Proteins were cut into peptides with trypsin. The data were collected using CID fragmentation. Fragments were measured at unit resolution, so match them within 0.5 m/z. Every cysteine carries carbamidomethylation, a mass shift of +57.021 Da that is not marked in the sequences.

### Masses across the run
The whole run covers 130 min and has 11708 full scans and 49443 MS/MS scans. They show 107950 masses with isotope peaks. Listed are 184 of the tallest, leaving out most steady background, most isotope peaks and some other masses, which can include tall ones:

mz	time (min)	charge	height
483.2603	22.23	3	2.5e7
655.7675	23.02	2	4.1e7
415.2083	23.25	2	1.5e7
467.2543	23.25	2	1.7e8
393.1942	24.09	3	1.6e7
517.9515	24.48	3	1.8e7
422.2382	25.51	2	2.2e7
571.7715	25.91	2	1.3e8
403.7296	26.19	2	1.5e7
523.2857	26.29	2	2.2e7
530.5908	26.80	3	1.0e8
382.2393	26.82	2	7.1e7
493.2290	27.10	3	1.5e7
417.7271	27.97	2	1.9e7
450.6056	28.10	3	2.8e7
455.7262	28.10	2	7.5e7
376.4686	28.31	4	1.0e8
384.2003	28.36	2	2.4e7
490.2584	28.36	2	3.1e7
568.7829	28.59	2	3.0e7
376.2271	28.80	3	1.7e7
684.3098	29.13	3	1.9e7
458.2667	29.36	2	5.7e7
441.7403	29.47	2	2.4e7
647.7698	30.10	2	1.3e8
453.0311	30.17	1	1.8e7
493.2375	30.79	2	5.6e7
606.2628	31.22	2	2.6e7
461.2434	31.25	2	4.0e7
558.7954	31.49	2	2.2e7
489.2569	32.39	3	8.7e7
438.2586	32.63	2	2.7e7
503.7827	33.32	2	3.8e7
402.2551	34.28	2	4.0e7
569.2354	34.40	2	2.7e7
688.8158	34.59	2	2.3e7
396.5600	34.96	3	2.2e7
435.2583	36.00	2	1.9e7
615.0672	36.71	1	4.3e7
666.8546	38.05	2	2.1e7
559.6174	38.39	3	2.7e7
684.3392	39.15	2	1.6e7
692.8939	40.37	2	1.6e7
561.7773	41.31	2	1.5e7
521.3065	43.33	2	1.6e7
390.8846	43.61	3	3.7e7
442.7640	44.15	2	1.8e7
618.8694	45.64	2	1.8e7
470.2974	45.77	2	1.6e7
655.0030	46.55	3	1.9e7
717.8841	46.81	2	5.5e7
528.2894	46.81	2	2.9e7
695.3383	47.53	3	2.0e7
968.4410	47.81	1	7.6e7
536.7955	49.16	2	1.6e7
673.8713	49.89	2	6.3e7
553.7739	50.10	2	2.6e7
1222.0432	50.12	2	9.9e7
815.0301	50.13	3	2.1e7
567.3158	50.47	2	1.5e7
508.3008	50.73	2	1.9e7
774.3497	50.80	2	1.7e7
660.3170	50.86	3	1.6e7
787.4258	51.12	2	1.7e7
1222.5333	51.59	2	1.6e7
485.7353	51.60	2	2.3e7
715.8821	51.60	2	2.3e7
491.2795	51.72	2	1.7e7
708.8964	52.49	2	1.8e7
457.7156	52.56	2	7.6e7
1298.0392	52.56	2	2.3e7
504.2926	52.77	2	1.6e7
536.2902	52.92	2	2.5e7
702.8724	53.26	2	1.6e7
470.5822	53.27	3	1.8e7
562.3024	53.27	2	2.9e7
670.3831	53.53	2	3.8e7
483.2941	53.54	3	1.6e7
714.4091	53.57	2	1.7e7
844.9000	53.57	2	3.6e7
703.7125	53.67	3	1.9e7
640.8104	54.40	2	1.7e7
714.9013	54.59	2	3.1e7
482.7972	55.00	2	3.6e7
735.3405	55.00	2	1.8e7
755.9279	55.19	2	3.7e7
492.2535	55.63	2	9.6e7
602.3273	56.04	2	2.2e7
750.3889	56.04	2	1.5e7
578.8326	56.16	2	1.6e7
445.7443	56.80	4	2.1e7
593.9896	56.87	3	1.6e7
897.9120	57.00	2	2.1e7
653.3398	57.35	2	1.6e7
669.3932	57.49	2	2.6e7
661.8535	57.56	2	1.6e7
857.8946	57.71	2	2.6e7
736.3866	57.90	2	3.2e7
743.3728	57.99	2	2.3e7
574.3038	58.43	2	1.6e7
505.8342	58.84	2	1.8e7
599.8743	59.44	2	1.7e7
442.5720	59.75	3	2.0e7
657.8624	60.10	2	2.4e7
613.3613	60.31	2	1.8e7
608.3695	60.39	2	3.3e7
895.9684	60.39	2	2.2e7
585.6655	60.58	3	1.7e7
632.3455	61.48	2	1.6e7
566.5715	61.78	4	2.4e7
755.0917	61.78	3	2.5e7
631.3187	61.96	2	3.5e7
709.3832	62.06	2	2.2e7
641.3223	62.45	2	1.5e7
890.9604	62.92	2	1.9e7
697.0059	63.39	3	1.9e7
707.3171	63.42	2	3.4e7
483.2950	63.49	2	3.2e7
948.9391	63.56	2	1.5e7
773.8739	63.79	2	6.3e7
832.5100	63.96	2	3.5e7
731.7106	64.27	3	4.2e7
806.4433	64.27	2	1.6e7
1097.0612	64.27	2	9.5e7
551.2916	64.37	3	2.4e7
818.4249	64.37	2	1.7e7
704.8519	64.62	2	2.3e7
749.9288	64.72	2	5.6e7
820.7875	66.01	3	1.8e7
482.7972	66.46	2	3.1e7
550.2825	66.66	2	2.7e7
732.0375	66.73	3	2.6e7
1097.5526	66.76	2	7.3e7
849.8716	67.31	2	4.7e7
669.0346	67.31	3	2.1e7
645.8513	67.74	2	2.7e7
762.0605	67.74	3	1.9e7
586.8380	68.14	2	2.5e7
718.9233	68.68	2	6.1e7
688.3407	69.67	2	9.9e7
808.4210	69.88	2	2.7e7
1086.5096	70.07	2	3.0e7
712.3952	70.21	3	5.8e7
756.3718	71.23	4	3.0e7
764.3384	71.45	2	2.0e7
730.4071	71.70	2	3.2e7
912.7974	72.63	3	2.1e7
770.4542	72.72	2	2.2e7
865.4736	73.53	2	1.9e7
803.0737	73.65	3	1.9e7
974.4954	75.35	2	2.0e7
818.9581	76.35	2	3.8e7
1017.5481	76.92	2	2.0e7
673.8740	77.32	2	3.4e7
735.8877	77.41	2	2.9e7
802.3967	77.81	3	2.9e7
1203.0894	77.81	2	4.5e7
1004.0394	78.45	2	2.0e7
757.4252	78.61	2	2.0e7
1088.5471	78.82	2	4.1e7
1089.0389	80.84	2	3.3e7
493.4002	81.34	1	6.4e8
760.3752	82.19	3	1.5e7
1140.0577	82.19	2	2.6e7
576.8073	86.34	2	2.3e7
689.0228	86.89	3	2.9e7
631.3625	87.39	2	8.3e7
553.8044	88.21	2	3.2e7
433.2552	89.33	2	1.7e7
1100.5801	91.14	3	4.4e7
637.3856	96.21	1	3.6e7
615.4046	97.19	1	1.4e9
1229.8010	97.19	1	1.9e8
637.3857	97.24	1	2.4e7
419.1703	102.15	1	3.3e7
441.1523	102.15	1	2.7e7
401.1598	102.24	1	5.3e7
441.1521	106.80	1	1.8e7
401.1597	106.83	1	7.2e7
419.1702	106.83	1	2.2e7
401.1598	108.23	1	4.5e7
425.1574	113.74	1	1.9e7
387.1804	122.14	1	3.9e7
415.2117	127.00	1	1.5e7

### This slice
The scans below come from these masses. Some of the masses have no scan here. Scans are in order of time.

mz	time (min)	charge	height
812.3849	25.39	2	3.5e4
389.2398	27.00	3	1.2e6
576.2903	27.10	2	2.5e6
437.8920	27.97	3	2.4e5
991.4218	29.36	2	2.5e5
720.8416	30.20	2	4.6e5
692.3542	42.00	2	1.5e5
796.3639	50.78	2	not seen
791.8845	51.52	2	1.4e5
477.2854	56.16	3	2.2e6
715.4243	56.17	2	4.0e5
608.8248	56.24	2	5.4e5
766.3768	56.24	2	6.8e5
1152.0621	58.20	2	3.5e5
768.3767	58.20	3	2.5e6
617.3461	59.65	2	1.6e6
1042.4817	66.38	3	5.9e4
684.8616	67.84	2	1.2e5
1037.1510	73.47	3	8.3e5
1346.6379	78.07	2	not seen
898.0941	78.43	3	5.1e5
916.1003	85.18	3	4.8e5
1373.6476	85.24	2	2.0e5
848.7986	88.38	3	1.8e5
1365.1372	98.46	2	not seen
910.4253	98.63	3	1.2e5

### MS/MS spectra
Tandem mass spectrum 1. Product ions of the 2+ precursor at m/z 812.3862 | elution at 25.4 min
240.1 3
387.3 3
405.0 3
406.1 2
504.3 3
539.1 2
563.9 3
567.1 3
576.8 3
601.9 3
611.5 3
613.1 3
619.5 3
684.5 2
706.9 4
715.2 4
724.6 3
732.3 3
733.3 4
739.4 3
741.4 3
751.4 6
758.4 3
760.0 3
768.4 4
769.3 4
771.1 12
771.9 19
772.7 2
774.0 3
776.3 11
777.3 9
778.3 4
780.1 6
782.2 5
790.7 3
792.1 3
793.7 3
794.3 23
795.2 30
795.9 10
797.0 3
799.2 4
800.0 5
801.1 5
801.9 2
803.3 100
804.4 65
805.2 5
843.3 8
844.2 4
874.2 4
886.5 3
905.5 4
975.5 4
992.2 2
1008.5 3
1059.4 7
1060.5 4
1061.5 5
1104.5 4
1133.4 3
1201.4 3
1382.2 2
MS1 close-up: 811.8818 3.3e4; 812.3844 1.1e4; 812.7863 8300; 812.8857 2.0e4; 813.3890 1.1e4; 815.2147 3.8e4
Marked peaks: none
Leading candidate: unknown

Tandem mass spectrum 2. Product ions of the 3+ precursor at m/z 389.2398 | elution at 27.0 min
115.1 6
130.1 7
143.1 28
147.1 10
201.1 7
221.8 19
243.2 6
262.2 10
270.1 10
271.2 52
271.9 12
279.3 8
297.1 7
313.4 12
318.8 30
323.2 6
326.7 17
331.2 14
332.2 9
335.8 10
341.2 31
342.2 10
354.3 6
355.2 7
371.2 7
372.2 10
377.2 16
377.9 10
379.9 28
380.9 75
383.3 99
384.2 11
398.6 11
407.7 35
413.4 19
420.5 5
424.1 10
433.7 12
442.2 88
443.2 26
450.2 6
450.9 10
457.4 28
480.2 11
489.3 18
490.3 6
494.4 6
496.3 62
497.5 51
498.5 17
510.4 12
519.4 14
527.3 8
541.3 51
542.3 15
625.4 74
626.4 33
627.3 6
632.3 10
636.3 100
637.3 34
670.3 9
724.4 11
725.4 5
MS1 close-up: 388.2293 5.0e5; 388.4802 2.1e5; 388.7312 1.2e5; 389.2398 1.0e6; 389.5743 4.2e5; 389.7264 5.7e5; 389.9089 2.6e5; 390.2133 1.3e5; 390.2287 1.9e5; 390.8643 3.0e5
Marked peaks:
y1 +K	147.1
y3 +GH	341.2
y4 +T	442.2
y4^2+	221.8
y5 +V	541.3
y5^2+	271.2
y6 +E	670.3
y6^2+	335.8
b2 +RL	270.1
b3 +L	383.3
b4 +L	496.3
b5 +E	625.4
b5^2+	313.4
b6 +V	724.4
b7^2+ +T	413.4
b9^2+ +GH	510.4
y1-NH3	130.1
y3-H2O	323.2
a3	355.2
b3 iso1	384.2
y4 iso1	443.2
y5 iso1	542.3
b5 iso1	626.4
b6 iso1	725.4
Leading candidate: RLLLEVTGHK (prob. 99%)

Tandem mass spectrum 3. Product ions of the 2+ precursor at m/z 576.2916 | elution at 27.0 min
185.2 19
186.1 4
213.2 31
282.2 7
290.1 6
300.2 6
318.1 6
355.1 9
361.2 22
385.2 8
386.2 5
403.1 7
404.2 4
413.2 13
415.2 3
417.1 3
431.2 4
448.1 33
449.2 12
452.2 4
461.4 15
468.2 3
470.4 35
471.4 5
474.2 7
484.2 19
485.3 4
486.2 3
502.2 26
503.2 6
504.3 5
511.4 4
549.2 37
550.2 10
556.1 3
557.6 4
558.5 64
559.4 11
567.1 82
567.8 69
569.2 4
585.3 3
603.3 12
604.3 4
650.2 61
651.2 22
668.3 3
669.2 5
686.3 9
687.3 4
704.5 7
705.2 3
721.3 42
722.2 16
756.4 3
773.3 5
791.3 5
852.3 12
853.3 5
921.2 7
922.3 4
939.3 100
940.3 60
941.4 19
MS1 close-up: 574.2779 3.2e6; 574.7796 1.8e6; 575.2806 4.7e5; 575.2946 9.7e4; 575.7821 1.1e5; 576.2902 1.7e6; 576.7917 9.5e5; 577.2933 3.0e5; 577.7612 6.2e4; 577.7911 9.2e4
Marked peaks:
y2 +DR	290.1
y4 +SA	448.1
y5 +T	549.2
y6 +T	650.2
y7 +A	721.3
y8 +M	852.3
y9 +S	939.3
y9^2+	470.4
b2 +LV	213.2
b3 +S	300.2
b5 +MA	502.2
b6 +T	603.3
b8 +TS	791.3
y9-H2O^2+	461.4
b3-H2O	282.2
b4-H2O	413.2
b5-H2O	484.2
b6-H2O	585.3
b7-H2O	686.3
b8-H2O	773.3
a2	185.2
a4	403.1
a5	474.2
y3 or y7^2+	361.2
prec-H2O^2+	567.1
y4 iso1	449.2
b5-H2O iso1	485.3
b5 iso1	503.2
y5 iso1	550.2
b6 iso1	604.3
y6 iso1	651.2
b7-H2O iso1	687.3
y7 iso1	722.2
y8 iso1	853.3
y9 iso1	940.3
Leading candidate: LVSMATTSADR (prob. 99%)

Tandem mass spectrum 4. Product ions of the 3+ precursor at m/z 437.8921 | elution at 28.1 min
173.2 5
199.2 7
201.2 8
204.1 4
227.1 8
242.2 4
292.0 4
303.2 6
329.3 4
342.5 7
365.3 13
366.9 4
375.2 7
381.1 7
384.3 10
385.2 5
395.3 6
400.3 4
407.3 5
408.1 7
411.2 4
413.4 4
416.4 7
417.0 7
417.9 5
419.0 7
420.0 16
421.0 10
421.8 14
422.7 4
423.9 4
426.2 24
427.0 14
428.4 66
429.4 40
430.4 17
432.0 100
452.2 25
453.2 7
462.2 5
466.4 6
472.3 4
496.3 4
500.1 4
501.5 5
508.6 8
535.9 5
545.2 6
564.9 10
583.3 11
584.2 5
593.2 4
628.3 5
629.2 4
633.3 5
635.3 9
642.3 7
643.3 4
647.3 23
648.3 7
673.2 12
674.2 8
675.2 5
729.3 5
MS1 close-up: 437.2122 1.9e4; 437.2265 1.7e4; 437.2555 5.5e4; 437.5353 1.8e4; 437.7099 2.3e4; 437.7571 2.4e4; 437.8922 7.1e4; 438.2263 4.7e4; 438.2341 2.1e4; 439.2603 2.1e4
Marked peaks:
y4	452.2
b2 +KI	242.2
b4 +AA	384.3
b6 +ED	628.3
b7^2+ +T	365.3
b8-H2O^2+	421.8
y5 or b11^2+	583.3
prec-H2O^3+	432.0
y4 iso1	453.2
Leading candidate: KIAAEDTMAAYK (prob. 99%)

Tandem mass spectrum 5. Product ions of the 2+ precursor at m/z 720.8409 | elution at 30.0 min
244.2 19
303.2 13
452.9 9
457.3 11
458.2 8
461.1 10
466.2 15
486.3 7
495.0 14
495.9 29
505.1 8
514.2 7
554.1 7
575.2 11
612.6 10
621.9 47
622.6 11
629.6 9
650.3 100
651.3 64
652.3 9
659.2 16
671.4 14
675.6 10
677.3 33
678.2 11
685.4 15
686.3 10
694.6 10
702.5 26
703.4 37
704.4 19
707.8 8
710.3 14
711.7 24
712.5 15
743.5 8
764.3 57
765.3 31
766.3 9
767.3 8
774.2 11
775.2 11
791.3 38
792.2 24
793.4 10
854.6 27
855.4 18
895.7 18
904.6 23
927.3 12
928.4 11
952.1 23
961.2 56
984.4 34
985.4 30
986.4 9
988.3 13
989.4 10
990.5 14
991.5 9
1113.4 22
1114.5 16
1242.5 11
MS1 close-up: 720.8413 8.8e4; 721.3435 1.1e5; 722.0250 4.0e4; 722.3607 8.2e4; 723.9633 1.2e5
Marked peaks:
y3 +GAR	303.2
y4 +Y	466.2
y6 +PS	650.3
y7 +N	764.3
y8 +Y	927.3
y9 +G	984.4
y10 +E	1113.4
y11 +E	1242.5
y11^2+	621.9
y12^2+ +V	671.4
b4	457.3
b5 +G	514.2
b6 +Y	677.3
b7 +N	791.3
b6-H2O	659.2
a5	486.3
prec-H2O^2+	711.7
b6 iso1	678.2
y7 iso1	765.3
b7 iso1	792.2
y10 iso1	1114.5
Leading candidate: VVEEGYNPSYGAR (prob. 99%)

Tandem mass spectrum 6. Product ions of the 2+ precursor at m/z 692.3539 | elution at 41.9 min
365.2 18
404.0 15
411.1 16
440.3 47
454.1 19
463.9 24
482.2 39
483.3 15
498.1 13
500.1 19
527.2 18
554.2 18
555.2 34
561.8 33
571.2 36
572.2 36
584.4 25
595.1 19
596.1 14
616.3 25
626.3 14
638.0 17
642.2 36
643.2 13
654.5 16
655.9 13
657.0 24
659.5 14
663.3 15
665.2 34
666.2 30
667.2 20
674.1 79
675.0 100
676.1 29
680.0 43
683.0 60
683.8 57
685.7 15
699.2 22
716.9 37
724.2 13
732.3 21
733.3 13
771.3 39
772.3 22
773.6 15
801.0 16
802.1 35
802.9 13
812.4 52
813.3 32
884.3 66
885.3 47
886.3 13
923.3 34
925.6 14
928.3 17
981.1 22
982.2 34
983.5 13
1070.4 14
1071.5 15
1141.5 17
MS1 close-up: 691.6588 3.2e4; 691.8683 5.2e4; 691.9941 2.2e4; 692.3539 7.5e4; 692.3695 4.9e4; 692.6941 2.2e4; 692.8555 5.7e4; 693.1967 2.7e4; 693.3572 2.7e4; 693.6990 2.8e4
Marked peaks:
y3 +YTK	411.1
y4 +S	498.1
y5 +G	555.2
y6 +S	642.2
y7 +E	771.3
y8 +I	884.3
y9 +V	983.5
y10 +S	1070.4
y11 +A	1141.5
y11^2+	571.2
b5	500.1
b5-H2O	482.2
b7-H2O	724.2
prec-H2O^2+	683.0
b5-H2O iso1	483.3
y6 iso1	643.2
y7 iso1	772.3
y8 iso1	885.3
Leading candidate: EIASVIESGSYTK (prob. 99%)

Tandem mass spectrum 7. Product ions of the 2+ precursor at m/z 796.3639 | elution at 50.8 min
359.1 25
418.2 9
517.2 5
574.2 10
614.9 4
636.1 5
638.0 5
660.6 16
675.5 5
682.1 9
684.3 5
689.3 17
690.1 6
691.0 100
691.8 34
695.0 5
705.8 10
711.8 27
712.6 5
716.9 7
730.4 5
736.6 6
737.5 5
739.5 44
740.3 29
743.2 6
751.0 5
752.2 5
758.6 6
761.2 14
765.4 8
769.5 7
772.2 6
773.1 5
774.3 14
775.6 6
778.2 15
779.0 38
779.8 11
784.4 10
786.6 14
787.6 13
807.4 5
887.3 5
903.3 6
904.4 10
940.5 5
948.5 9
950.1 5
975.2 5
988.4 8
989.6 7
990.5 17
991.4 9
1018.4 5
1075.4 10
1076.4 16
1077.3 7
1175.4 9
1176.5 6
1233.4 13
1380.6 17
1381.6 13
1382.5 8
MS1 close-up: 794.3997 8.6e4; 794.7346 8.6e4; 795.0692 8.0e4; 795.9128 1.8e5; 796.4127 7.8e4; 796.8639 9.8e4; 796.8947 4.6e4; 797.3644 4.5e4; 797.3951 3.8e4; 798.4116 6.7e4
Marked peaks:
y3 +PSR	359.1
y5 +SQ	574.2
y6 +D	689.3
y8 +WL	988.4
y9 +S	1075.4
y12^2+ +ECL	739.5
b4	517.2
b7 +SWL	903.3
b8 +D	1018.4
b10 +SQ	1233.4
b6-H2O	772.2
y6 iso1	690.1
Leading candidate: NECLSWLDSQPSR (prob. 99%)

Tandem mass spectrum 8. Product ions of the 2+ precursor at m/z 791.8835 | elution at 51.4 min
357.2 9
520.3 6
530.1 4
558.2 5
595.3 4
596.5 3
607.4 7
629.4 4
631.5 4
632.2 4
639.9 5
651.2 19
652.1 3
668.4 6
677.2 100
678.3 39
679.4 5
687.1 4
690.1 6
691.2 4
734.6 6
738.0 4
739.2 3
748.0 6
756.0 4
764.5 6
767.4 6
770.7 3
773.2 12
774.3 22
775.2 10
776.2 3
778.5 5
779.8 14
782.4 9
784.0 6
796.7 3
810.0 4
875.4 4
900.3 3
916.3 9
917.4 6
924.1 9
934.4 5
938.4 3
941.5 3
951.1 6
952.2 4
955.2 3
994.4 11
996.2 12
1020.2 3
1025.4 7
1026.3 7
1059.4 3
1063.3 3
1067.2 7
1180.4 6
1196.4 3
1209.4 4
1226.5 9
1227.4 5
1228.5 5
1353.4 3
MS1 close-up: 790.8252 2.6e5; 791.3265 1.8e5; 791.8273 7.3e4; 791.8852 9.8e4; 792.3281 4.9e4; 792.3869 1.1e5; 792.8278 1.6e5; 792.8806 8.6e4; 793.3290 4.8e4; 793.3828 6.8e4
Marked peaks:
y3 +PIK	357.2
y4 +Y	520.3
y5 +S	607.4
y9	1025.4
b6	558.2
b7 +A	629.4
b11	1063.3
b12 +Y	1226.5
b12 iso1	1227.4
Leading candidate: GGLCGIAM(ox)EASYPIK (prob. 85%); something unlisted (prob. 15%)

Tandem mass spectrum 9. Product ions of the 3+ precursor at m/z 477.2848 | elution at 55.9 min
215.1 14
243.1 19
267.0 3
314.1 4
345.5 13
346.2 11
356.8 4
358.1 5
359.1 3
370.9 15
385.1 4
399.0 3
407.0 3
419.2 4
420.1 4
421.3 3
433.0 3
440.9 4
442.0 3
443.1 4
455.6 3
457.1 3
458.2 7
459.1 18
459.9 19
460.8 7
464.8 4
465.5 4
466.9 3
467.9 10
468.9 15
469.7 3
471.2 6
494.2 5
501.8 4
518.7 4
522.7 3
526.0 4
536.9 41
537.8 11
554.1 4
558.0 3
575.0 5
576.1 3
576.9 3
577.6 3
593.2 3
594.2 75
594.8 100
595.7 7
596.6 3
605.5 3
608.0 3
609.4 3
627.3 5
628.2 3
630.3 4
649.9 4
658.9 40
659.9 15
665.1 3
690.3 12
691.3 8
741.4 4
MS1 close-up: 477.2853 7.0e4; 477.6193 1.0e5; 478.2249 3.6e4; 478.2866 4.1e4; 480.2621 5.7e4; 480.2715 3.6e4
Marked peaks:
y4	494.2
y6 +PV	690.3
y6^2+	345.5
y9^2+ +LRI	536.9
y10^2+ +D	594.8
y11^2+ +E	658.9
b2 +LE	243.1
b3 +D	358.1
b4 +L	471.2
b5 +R	627.3
b6^2+ +I	370.9
b8^2+ +PV	468.9
b8-H2O^2+	459.9
a2	215.1
Leading candidate: LEDLRIPVAYIK (prob. 98%)

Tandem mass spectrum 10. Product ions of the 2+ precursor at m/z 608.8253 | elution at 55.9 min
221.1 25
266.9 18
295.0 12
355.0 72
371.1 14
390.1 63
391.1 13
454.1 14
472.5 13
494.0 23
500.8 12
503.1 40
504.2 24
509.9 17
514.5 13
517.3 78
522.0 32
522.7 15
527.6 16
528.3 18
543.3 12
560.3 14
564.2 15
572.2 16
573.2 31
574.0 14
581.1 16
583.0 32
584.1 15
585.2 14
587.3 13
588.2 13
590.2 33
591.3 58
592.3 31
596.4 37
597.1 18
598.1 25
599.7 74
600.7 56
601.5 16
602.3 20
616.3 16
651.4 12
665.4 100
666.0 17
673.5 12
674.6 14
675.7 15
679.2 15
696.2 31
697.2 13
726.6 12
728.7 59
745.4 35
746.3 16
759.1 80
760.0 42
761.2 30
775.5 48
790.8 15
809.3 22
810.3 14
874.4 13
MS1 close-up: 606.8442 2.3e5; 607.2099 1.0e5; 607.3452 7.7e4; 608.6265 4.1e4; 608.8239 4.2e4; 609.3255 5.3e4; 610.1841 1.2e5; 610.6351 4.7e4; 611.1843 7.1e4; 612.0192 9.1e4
Marked peaks:
y4	390.1
y5 +L	503.1
y6 +I	616.3
y7 +E	745.4
y9^2+ +LQ	494.0
b4-H2O	454.1
b7-H2O	809.3
prec-H2O^2+	599.7
y4 iso1	391.1
y7 iso1	746.3
Leading candidate: ETLQEILGEGK (prob. 99%)

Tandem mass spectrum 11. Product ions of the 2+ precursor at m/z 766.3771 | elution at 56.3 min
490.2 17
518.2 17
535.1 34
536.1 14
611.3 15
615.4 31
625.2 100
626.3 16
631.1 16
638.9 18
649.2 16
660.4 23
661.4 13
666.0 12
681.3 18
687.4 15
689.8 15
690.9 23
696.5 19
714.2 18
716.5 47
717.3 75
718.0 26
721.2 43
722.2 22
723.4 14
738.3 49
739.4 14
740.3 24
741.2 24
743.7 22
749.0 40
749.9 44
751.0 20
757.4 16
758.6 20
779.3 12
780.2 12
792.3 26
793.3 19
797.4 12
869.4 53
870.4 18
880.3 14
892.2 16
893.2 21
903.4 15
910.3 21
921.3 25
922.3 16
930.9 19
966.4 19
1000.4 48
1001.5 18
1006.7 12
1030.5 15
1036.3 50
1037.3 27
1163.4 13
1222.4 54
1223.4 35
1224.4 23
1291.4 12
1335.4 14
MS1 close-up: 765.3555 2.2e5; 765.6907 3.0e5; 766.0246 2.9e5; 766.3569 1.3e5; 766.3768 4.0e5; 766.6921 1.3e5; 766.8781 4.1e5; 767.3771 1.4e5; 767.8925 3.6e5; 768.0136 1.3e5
Marked peaks:
y4	535.1
y6 +SV	721.2
y7 +A	792.3
y8 +E	921.3
y9 +D	1036.3
y10 +W	1222.4
y11 +I	1335.4
y12^2+ +P	717.3
b5	611.3
b6 +E	740.3
y4-NH3	518.2
b8-H2O	880.3
prec-H2O^2+	757.4
y4 iso1	536.1
y8 iso1	922.3
y9 iso1	1037.3
y10 iso1	1223.4
Leading candidate: VPIWDEASVQEMK (prob. 99%)

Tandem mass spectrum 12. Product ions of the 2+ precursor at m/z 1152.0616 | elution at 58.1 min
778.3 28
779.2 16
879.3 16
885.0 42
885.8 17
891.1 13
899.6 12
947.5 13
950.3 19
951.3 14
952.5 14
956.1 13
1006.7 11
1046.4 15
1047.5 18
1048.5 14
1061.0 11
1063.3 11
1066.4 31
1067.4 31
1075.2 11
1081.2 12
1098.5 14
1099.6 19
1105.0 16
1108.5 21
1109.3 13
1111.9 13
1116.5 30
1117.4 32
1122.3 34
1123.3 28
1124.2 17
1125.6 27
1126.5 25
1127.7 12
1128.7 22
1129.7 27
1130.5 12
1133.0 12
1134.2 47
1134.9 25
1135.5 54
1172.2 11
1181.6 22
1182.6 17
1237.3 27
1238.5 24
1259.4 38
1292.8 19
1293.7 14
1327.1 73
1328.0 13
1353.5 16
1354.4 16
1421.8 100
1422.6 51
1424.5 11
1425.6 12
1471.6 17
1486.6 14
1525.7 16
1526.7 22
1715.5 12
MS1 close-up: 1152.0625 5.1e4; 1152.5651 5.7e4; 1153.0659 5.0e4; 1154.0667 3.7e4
Marked peaks:
y10	1066.4
y11 +D	1181.6
y13 +GD	1353.5
y14 +A	1424.5
y15 +T	1525.7
b8	778.3
b9 +T	879.3
b10 +A	950.3
b12 +GD	1122.3
b13 +D	1237.3
b8 iso1	779.2
b10 iso1	951.3
b12 iso1	1123.3
y11 iso1	1182.6
b13 iso1	1238.5
y13 iso1	1354.4
Leading candidate: HAGDLGNITAGDDGTATFTIIDK (prob. 90%)

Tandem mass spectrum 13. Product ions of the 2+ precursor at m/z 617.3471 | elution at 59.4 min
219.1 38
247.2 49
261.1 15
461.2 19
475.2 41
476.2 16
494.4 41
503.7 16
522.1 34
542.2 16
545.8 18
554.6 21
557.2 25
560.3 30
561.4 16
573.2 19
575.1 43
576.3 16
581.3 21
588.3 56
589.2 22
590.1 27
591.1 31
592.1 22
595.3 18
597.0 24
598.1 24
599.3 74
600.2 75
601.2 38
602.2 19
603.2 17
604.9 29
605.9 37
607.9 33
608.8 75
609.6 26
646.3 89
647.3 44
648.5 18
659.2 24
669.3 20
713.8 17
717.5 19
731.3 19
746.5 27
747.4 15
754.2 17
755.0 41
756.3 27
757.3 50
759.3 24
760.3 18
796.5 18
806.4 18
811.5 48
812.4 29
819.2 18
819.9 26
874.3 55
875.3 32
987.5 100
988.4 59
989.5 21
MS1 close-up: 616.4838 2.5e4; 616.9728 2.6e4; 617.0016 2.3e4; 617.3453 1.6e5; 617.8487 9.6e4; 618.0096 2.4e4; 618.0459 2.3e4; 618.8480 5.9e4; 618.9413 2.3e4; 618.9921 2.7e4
Marked peaks:
y2 +NK	261.1
y4 +SL	461.2
y5 +N	575.1
y6 +A	646.3
y7 +I	759.3
y8 +D	874.3
y9 +I	987.5
y9^2+	494.4
b2 +FV	247.2
b4 +ID	475.2
b5 +I	588.3
b6 +A	659.2
b7-NH3	756.3
a2	219.1
b4 iso1	476.2
y5 iso1	576.3
b5 iso1	589.2
y6 iso1	647.3
y8 iso1	875.3
y9 iso1	988.4
Leading candidate: FVIDIANSLNK (prob. 90%)

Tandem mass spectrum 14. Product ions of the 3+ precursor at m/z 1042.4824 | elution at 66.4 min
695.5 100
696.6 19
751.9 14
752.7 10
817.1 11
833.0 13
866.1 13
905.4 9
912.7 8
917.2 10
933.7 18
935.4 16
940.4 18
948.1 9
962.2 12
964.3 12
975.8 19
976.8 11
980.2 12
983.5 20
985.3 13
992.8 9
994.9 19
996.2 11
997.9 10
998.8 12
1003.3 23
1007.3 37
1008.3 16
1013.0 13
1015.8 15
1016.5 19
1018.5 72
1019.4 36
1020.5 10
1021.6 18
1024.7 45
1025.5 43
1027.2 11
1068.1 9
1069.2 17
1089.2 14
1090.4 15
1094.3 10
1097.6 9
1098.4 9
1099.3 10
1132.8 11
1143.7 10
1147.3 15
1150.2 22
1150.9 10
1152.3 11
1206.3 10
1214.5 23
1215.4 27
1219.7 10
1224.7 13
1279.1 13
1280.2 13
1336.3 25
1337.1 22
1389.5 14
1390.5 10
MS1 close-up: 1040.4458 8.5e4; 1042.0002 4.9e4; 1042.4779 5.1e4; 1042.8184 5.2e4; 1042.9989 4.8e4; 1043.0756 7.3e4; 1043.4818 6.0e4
Marked peaks:
y13^2+	695.5
y14^2+ +I	751.9
y16^2+ +VE	866.1
y20^2+	1150.2
y22^2+ +EE	1279.1
y23^2+ +N	1336.3
b17^2+	1018.5
b20^2+ +SGI	1147.3
b10-NH3	1215.4
b19^2+ or y10	1090.4
y21^2+ or b10-H2O	1214.5
Leading candidate: SGYFNEEM(ox)EEYVEIPSDSGITFNVKPK (prob. 90%)

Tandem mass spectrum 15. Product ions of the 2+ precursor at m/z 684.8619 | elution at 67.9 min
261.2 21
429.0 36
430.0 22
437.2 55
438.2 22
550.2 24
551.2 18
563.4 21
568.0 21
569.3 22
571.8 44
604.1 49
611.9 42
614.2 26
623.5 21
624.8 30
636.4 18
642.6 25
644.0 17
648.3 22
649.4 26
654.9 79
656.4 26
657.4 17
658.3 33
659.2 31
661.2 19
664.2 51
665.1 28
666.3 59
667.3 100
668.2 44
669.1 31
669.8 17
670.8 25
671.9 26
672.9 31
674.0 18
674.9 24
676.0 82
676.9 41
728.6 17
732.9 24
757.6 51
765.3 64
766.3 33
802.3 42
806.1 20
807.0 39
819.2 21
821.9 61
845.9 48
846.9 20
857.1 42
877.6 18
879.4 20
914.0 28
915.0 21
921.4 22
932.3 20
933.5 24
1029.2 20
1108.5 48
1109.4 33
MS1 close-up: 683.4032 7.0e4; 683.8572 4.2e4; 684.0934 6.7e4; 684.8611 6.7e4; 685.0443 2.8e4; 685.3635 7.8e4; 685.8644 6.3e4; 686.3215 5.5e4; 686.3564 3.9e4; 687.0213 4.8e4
Marked peaks:
y3 +YVR	437.2
y4 +I	550.2
y5 +N	664.2
y6 +T	765.3
y9 +DDL	1108.5
b2 +FL	261.2
b5 +DDL	604.1
b7 +TN	819.2
b8 +I	932.3
prec-H2O^2+	676.0
y3 iso1	438.2
y5 iso1	665.1
y6 iso1	766.3
y9 iso1	1109.4
Leading candidate: FLDDLTNIYVR (prob. 99%)

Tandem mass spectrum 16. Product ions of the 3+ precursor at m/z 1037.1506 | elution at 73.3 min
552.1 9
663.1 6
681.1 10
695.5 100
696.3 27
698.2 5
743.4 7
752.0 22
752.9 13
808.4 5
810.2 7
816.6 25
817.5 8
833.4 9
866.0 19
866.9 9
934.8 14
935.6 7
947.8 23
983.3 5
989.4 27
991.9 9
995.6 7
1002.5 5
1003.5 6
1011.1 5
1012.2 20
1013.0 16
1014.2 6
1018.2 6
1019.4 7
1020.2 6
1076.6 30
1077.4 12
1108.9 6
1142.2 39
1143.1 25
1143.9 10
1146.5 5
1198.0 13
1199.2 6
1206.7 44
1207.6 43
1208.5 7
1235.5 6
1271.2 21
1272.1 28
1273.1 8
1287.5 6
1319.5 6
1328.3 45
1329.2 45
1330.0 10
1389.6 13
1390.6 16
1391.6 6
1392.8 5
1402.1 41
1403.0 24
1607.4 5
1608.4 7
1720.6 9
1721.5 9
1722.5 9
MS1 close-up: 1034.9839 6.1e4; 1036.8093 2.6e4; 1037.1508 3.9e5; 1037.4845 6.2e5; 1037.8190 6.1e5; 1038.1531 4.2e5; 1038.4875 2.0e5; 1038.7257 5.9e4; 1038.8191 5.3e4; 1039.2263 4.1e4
Compared with scan 14, the neutral mass is about 16.00 Da lighter. The peaks in common include scan 14's y13^2+, y14^2+ and y16^2+. Moved by the same mass, divided by the ion's charge: scan 14's y20^2+ to 1142.2, y22^2+ to 1271.2, y23^2+ to 1328.3.
Marked peaks:
y7	833.4
y13	1389.6
y13^2+	695.5
y14^2+ +I	752.0
y15^2+ +E	816.6
y16^2+ +V	866.0
y17^2+ +Y	947.8
y18^2+ +E	1012.2
y19^2+ +E	1076.6
y20^2+ +M	1142.2
y21^2+ +E	1206.7
y22^2+ +E	1271.2
y23^2+ +N	1328.3
y24^2+ +F	1402.1
y24^3+	934.8
y25^3+ +Y	989.4
b6	698.2
b14	1720.6
b5-NH3	552.1
b14 iso1	1721.5
Leading candidate: SGYFNEEMEEYVEIPSDSGITFNVKPK (prob. 99%)

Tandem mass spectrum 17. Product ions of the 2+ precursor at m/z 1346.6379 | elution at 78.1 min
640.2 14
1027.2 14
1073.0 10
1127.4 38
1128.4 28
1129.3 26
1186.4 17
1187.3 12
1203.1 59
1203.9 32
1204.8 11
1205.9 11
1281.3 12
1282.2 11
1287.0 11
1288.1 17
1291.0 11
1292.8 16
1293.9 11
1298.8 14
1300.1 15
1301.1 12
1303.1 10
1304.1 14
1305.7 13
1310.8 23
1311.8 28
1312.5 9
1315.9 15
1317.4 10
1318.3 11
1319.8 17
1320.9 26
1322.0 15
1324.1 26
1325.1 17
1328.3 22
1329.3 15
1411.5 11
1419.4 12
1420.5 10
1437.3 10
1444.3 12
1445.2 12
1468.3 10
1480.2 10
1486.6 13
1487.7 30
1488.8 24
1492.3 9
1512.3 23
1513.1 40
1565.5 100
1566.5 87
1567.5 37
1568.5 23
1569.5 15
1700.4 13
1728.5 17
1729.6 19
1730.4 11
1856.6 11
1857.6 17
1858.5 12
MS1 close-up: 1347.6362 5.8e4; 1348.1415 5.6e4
Marked peaks:
y10	1129.3
y11 +G	1186.4
y13 +PQ	1411.5
y15 +PG	1565.5
y16 +Y	1728.5
y18 +GA	1856.6
b5	640.2
b10	1127.4
b10 iso1	1128.4
y11 iso1	1187.3
y15 iso1	1566.5
y16 iso1	1729.6
Leading candidate: WPLGWPVGAYPGPQGPYYCGVGADK (prob. 90%)

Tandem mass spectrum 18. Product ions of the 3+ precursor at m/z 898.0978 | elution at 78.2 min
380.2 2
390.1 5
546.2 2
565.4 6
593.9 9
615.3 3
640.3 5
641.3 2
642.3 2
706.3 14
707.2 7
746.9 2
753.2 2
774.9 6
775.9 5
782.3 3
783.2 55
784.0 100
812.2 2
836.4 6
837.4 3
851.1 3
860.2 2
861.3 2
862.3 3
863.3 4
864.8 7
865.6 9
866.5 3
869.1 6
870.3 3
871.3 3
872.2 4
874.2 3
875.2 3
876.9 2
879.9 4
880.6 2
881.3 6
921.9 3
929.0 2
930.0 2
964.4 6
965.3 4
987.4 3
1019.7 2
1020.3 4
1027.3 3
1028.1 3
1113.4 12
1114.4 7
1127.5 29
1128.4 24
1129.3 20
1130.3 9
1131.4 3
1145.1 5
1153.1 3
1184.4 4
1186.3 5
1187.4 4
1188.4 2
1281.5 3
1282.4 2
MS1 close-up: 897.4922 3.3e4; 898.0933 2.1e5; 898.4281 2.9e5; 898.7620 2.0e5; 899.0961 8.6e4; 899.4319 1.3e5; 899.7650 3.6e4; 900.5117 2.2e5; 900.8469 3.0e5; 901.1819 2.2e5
Same neutral mass as scan 17, at another charge and at about the same time. Shared peaks include scan 17's b5, b10 and y11.
Marked peaks:
y4	390.1
y6 +GV	546.2
y11	1186.3
y11^2+	593.9
y15^2+	783.2
y16^2+ +Y	864.8
y18^2+ +GA	929.0
b5	640.3
b7 +PV	836.4
b9 +GA	964.4
b10 +Y	1127.5
b12 +PG	1281.5
b15^2+ +PQG	782.3
y7 or y13^2+	706.3
b7 iso1	837.4
b9 iso1	965.3
b10 iso1	1128.4
y11 iso1	1187.4
b12 iso1	1282.4
Leading candidate: WPLGWPVGAYPGPQGPYYCGVGADK (prob. 90%)

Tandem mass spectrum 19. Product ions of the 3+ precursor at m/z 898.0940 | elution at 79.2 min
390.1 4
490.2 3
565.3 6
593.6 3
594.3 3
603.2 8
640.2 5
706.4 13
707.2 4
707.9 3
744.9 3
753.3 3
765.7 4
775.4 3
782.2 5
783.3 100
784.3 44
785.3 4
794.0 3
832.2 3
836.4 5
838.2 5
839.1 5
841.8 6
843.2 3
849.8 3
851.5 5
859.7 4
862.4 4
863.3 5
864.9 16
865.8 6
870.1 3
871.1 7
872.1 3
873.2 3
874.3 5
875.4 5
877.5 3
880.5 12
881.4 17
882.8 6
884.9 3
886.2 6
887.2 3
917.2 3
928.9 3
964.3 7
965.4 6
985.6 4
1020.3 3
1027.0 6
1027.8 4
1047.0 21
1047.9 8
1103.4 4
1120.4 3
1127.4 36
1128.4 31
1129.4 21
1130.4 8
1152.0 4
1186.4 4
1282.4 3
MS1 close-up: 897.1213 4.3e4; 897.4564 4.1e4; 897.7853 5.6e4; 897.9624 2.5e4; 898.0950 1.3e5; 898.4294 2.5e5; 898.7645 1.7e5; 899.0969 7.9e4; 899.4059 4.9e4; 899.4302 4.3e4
The same neutral mass as scan 17, at another charge. Recurring here: scan 17's b5, b10 and y11.
Marked peaks:
y4	390.1
y11	1186.4
y15^2+	783.3
y16^2+ +Y	864.9
y18^2+ +GA	928.9
y20^2+ +PV	1027.0
b5	640.2
b7 +PV	836.4
b9 +GA	964.3
b10 +Y	1127.4
b8-H2O	875.4
y13^2+ or y7	706.4
b10 iso1	1128.4
Leading candidate: WPLGWPVGAYPGPQGPYYCGVGADK (prob. 90%)

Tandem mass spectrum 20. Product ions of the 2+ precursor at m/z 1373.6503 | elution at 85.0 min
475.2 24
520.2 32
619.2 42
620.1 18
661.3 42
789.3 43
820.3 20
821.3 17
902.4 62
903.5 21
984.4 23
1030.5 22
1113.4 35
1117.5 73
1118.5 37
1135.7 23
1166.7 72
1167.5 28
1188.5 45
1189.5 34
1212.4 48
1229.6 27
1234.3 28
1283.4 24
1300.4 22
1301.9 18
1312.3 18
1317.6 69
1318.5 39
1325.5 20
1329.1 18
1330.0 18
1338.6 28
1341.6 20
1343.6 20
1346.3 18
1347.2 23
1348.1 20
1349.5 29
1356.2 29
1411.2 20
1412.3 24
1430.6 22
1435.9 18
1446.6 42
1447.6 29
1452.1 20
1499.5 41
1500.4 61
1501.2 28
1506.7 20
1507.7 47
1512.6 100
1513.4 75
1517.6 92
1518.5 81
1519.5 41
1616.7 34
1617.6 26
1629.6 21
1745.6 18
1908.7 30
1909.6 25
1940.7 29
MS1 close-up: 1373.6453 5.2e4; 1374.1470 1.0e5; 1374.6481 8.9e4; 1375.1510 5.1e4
Marked peaks:
y5	475.2
y7 +AD	661.3
y8 +Q	789.3
y9 +L	902.4
y10 +Q	1030.5
y11 +S	1117.5
y12 +A	1188.5
y13 +E	1317.6
y14 +E	1446.6
y15 +A	1517.6
y16 +V	1616.7
y18 +YE	1908.7
b11	1229.6
b12 +A	1300.4
b15 +EEA	1629.6
b5-NH3	520.2
b6-NH3	619.2
b8-H2O	820.3
b9-NH3	984.4
b10-NH3	1113.4
b11-NH3	1212.4
b12-NH3	1283.4
b18-NH3	1940.7
b6-NH3 iso1	620.1
y9 iso1	903.5
y11 iso1	1118.5
y12 iso1	1189.5
y13 iso1	1318.5
y14 iso1	1447.6
y15 iso1	1518.5
y16 iso1	1617.6
y18 iso1	1909.6
Leading candidate: QFGGFVSDYEVAEEASQLQADLAGSK (prob. 99%)

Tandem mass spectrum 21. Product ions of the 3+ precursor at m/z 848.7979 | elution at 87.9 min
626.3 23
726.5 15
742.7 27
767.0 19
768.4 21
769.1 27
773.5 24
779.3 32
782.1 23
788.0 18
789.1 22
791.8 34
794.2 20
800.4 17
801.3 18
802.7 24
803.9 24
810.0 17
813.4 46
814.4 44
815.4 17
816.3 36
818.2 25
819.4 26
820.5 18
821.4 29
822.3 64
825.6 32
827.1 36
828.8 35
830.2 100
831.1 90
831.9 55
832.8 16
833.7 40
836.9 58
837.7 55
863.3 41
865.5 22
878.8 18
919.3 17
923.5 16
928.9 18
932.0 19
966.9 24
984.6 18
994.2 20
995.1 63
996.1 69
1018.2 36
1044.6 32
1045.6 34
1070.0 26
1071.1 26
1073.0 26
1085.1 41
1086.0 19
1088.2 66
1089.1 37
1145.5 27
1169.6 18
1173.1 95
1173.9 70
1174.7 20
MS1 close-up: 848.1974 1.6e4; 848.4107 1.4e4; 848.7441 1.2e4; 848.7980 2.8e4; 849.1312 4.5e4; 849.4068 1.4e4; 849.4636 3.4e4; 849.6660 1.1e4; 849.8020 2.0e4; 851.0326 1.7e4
Marked peaks: none
Leading candidate: none found

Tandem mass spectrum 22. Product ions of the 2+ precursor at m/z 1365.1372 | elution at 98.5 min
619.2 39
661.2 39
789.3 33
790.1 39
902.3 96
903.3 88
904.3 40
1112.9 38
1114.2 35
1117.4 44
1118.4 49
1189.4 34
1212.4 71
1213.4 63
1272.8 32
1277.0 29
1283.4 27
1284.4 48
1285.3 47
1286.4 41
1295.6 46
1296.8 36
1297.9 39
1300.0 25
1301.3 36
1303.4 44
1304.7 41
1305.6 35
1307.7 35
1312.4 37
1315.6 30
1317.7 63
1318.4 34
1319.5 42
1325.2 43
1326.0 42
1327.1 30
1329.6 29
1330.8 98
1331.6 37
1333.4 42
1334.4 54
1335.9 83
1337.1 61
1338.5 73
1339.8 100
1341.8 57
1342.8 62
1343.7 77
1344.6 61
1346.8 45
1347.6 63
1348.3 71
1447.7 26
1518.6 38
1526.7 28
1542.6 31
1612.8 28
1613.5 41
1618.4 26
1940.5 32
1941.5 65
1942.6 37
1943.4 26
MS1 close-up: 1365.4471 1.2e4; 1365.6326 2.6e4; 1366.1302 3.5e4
Against scan 20, this peptide measures about 17.03 Da lighter. Shared peaks include that scan's y7, y8, y9, y11 and y13. Moved by the same mass: scan 20's b11 to 1212.4, b12 to 1283.4, b15 to 1612.8.
Marked peaks:
y7	661.2
y8 +Q	789.3
y9 +L	902.3
y11 +SQ	1117.4
y13 +EA	1317.7
b6	619.2
b11	1212.4
b12 +A	1283.4
b15 +EEA	1612.8
b11 iso1	1213.4
Leading candidate: (pyro)-QFGGFVSDYEVAEEASQLQADLAGSK (prob. 90%)

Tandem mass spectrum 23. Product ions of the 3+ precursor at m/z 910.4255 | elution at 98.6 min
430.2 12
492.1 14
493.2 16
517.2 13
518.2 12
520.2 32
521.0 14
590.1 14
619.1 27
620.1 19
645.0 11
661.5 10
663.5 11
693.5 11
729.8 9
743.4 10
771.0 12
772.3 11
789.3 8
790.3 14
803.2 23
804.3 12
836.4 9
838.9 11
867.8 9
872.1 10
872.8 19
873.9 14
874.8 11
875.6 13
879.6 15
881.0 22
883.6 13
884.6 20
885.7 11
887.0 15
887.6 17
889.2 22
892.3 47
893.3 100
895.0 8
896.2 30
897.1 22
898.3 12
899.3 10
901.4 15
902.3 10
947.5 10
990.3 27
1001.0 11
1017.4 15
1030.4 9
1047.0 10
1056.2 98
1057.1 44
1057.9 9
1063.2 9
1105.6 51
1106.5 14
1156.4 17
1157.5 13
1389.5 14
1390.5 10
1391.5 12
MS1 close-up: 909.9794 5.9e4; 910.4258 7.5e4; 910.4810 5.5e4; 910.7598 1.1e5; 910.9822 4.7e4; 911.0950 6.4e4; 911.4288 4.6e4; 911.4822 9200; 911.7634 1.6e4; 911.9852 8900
Marked peaks:
y6	590.1
y8 +QA	789.3
y10 +QL	1030.4
y20^2+	1056.2
y21^2+ +V	1105.6
b5	520.2
b6 +V	619.1
y8-NH3	772.3
b8-H2O	803.2
b5 iso1	521.0
b8-H2O iso1	804.3
Leading candidate: (pyro)-QFGGFVSDYEVAEEASQLQADLAGSK (prob. 90%)

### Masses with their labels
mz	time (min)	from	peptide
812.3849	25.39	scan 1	unknown
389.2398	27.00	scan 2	RLLLEVTGHK
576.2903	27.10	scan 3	LVSMATTSADR
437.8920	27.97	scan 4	KIAAEDTMAAYK
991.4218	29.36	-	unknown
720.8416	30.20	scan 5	VVEEGYNPSYGAR
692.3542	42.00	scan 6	EIASVIESGSYTK
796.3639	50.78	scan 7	NECLSWLDSQPSR
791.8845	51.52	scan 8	GGLCGIAM(ox)EASYPIK
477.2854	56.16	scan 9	LEDLRIPVAYIK
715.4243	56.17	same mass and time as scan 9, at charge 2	LEDLRIPVAYIK
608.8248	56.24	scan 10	ETLQEILGEGK
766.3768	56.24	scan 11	VPIWDEASVQEMK
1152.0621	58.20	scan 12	HAGDLGNITAGDDGTATFTIIDK
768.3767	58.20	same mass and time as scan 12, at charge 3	HAGDLGNITAGDDGTATFTIIDK
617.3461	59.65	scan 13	FVIDIANSLNK
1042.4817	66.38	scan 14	SGYFNEEM(ox)EEYVEIPSDSGITFNVKPK
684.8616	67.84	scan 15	FLDDLTNIYVR
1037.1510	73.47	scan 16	SGYFNEEMEEYVEIPSDSGITFNVKPK
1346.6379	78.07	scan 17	WPLGWPVGAYPGPQGPYYCGVGADK
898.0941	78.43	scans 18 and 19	WPLGWPVGAYPGPQGPYYCGVGADK
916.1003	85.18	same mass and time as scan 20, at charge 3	QFGGFVSDYEVAEEASQLQADLAGSK
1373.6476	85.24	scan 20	QFGGFVSDYEVAEEASQLQADLAGSK
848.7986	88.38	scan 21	unknown
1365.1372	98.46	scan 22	(pyro)-QFGGFVSDYEVAEEASQLQADLAGSK
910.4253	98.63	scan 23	(pyro)-QFGGFVSDYEVAEEASQLQADLAGSK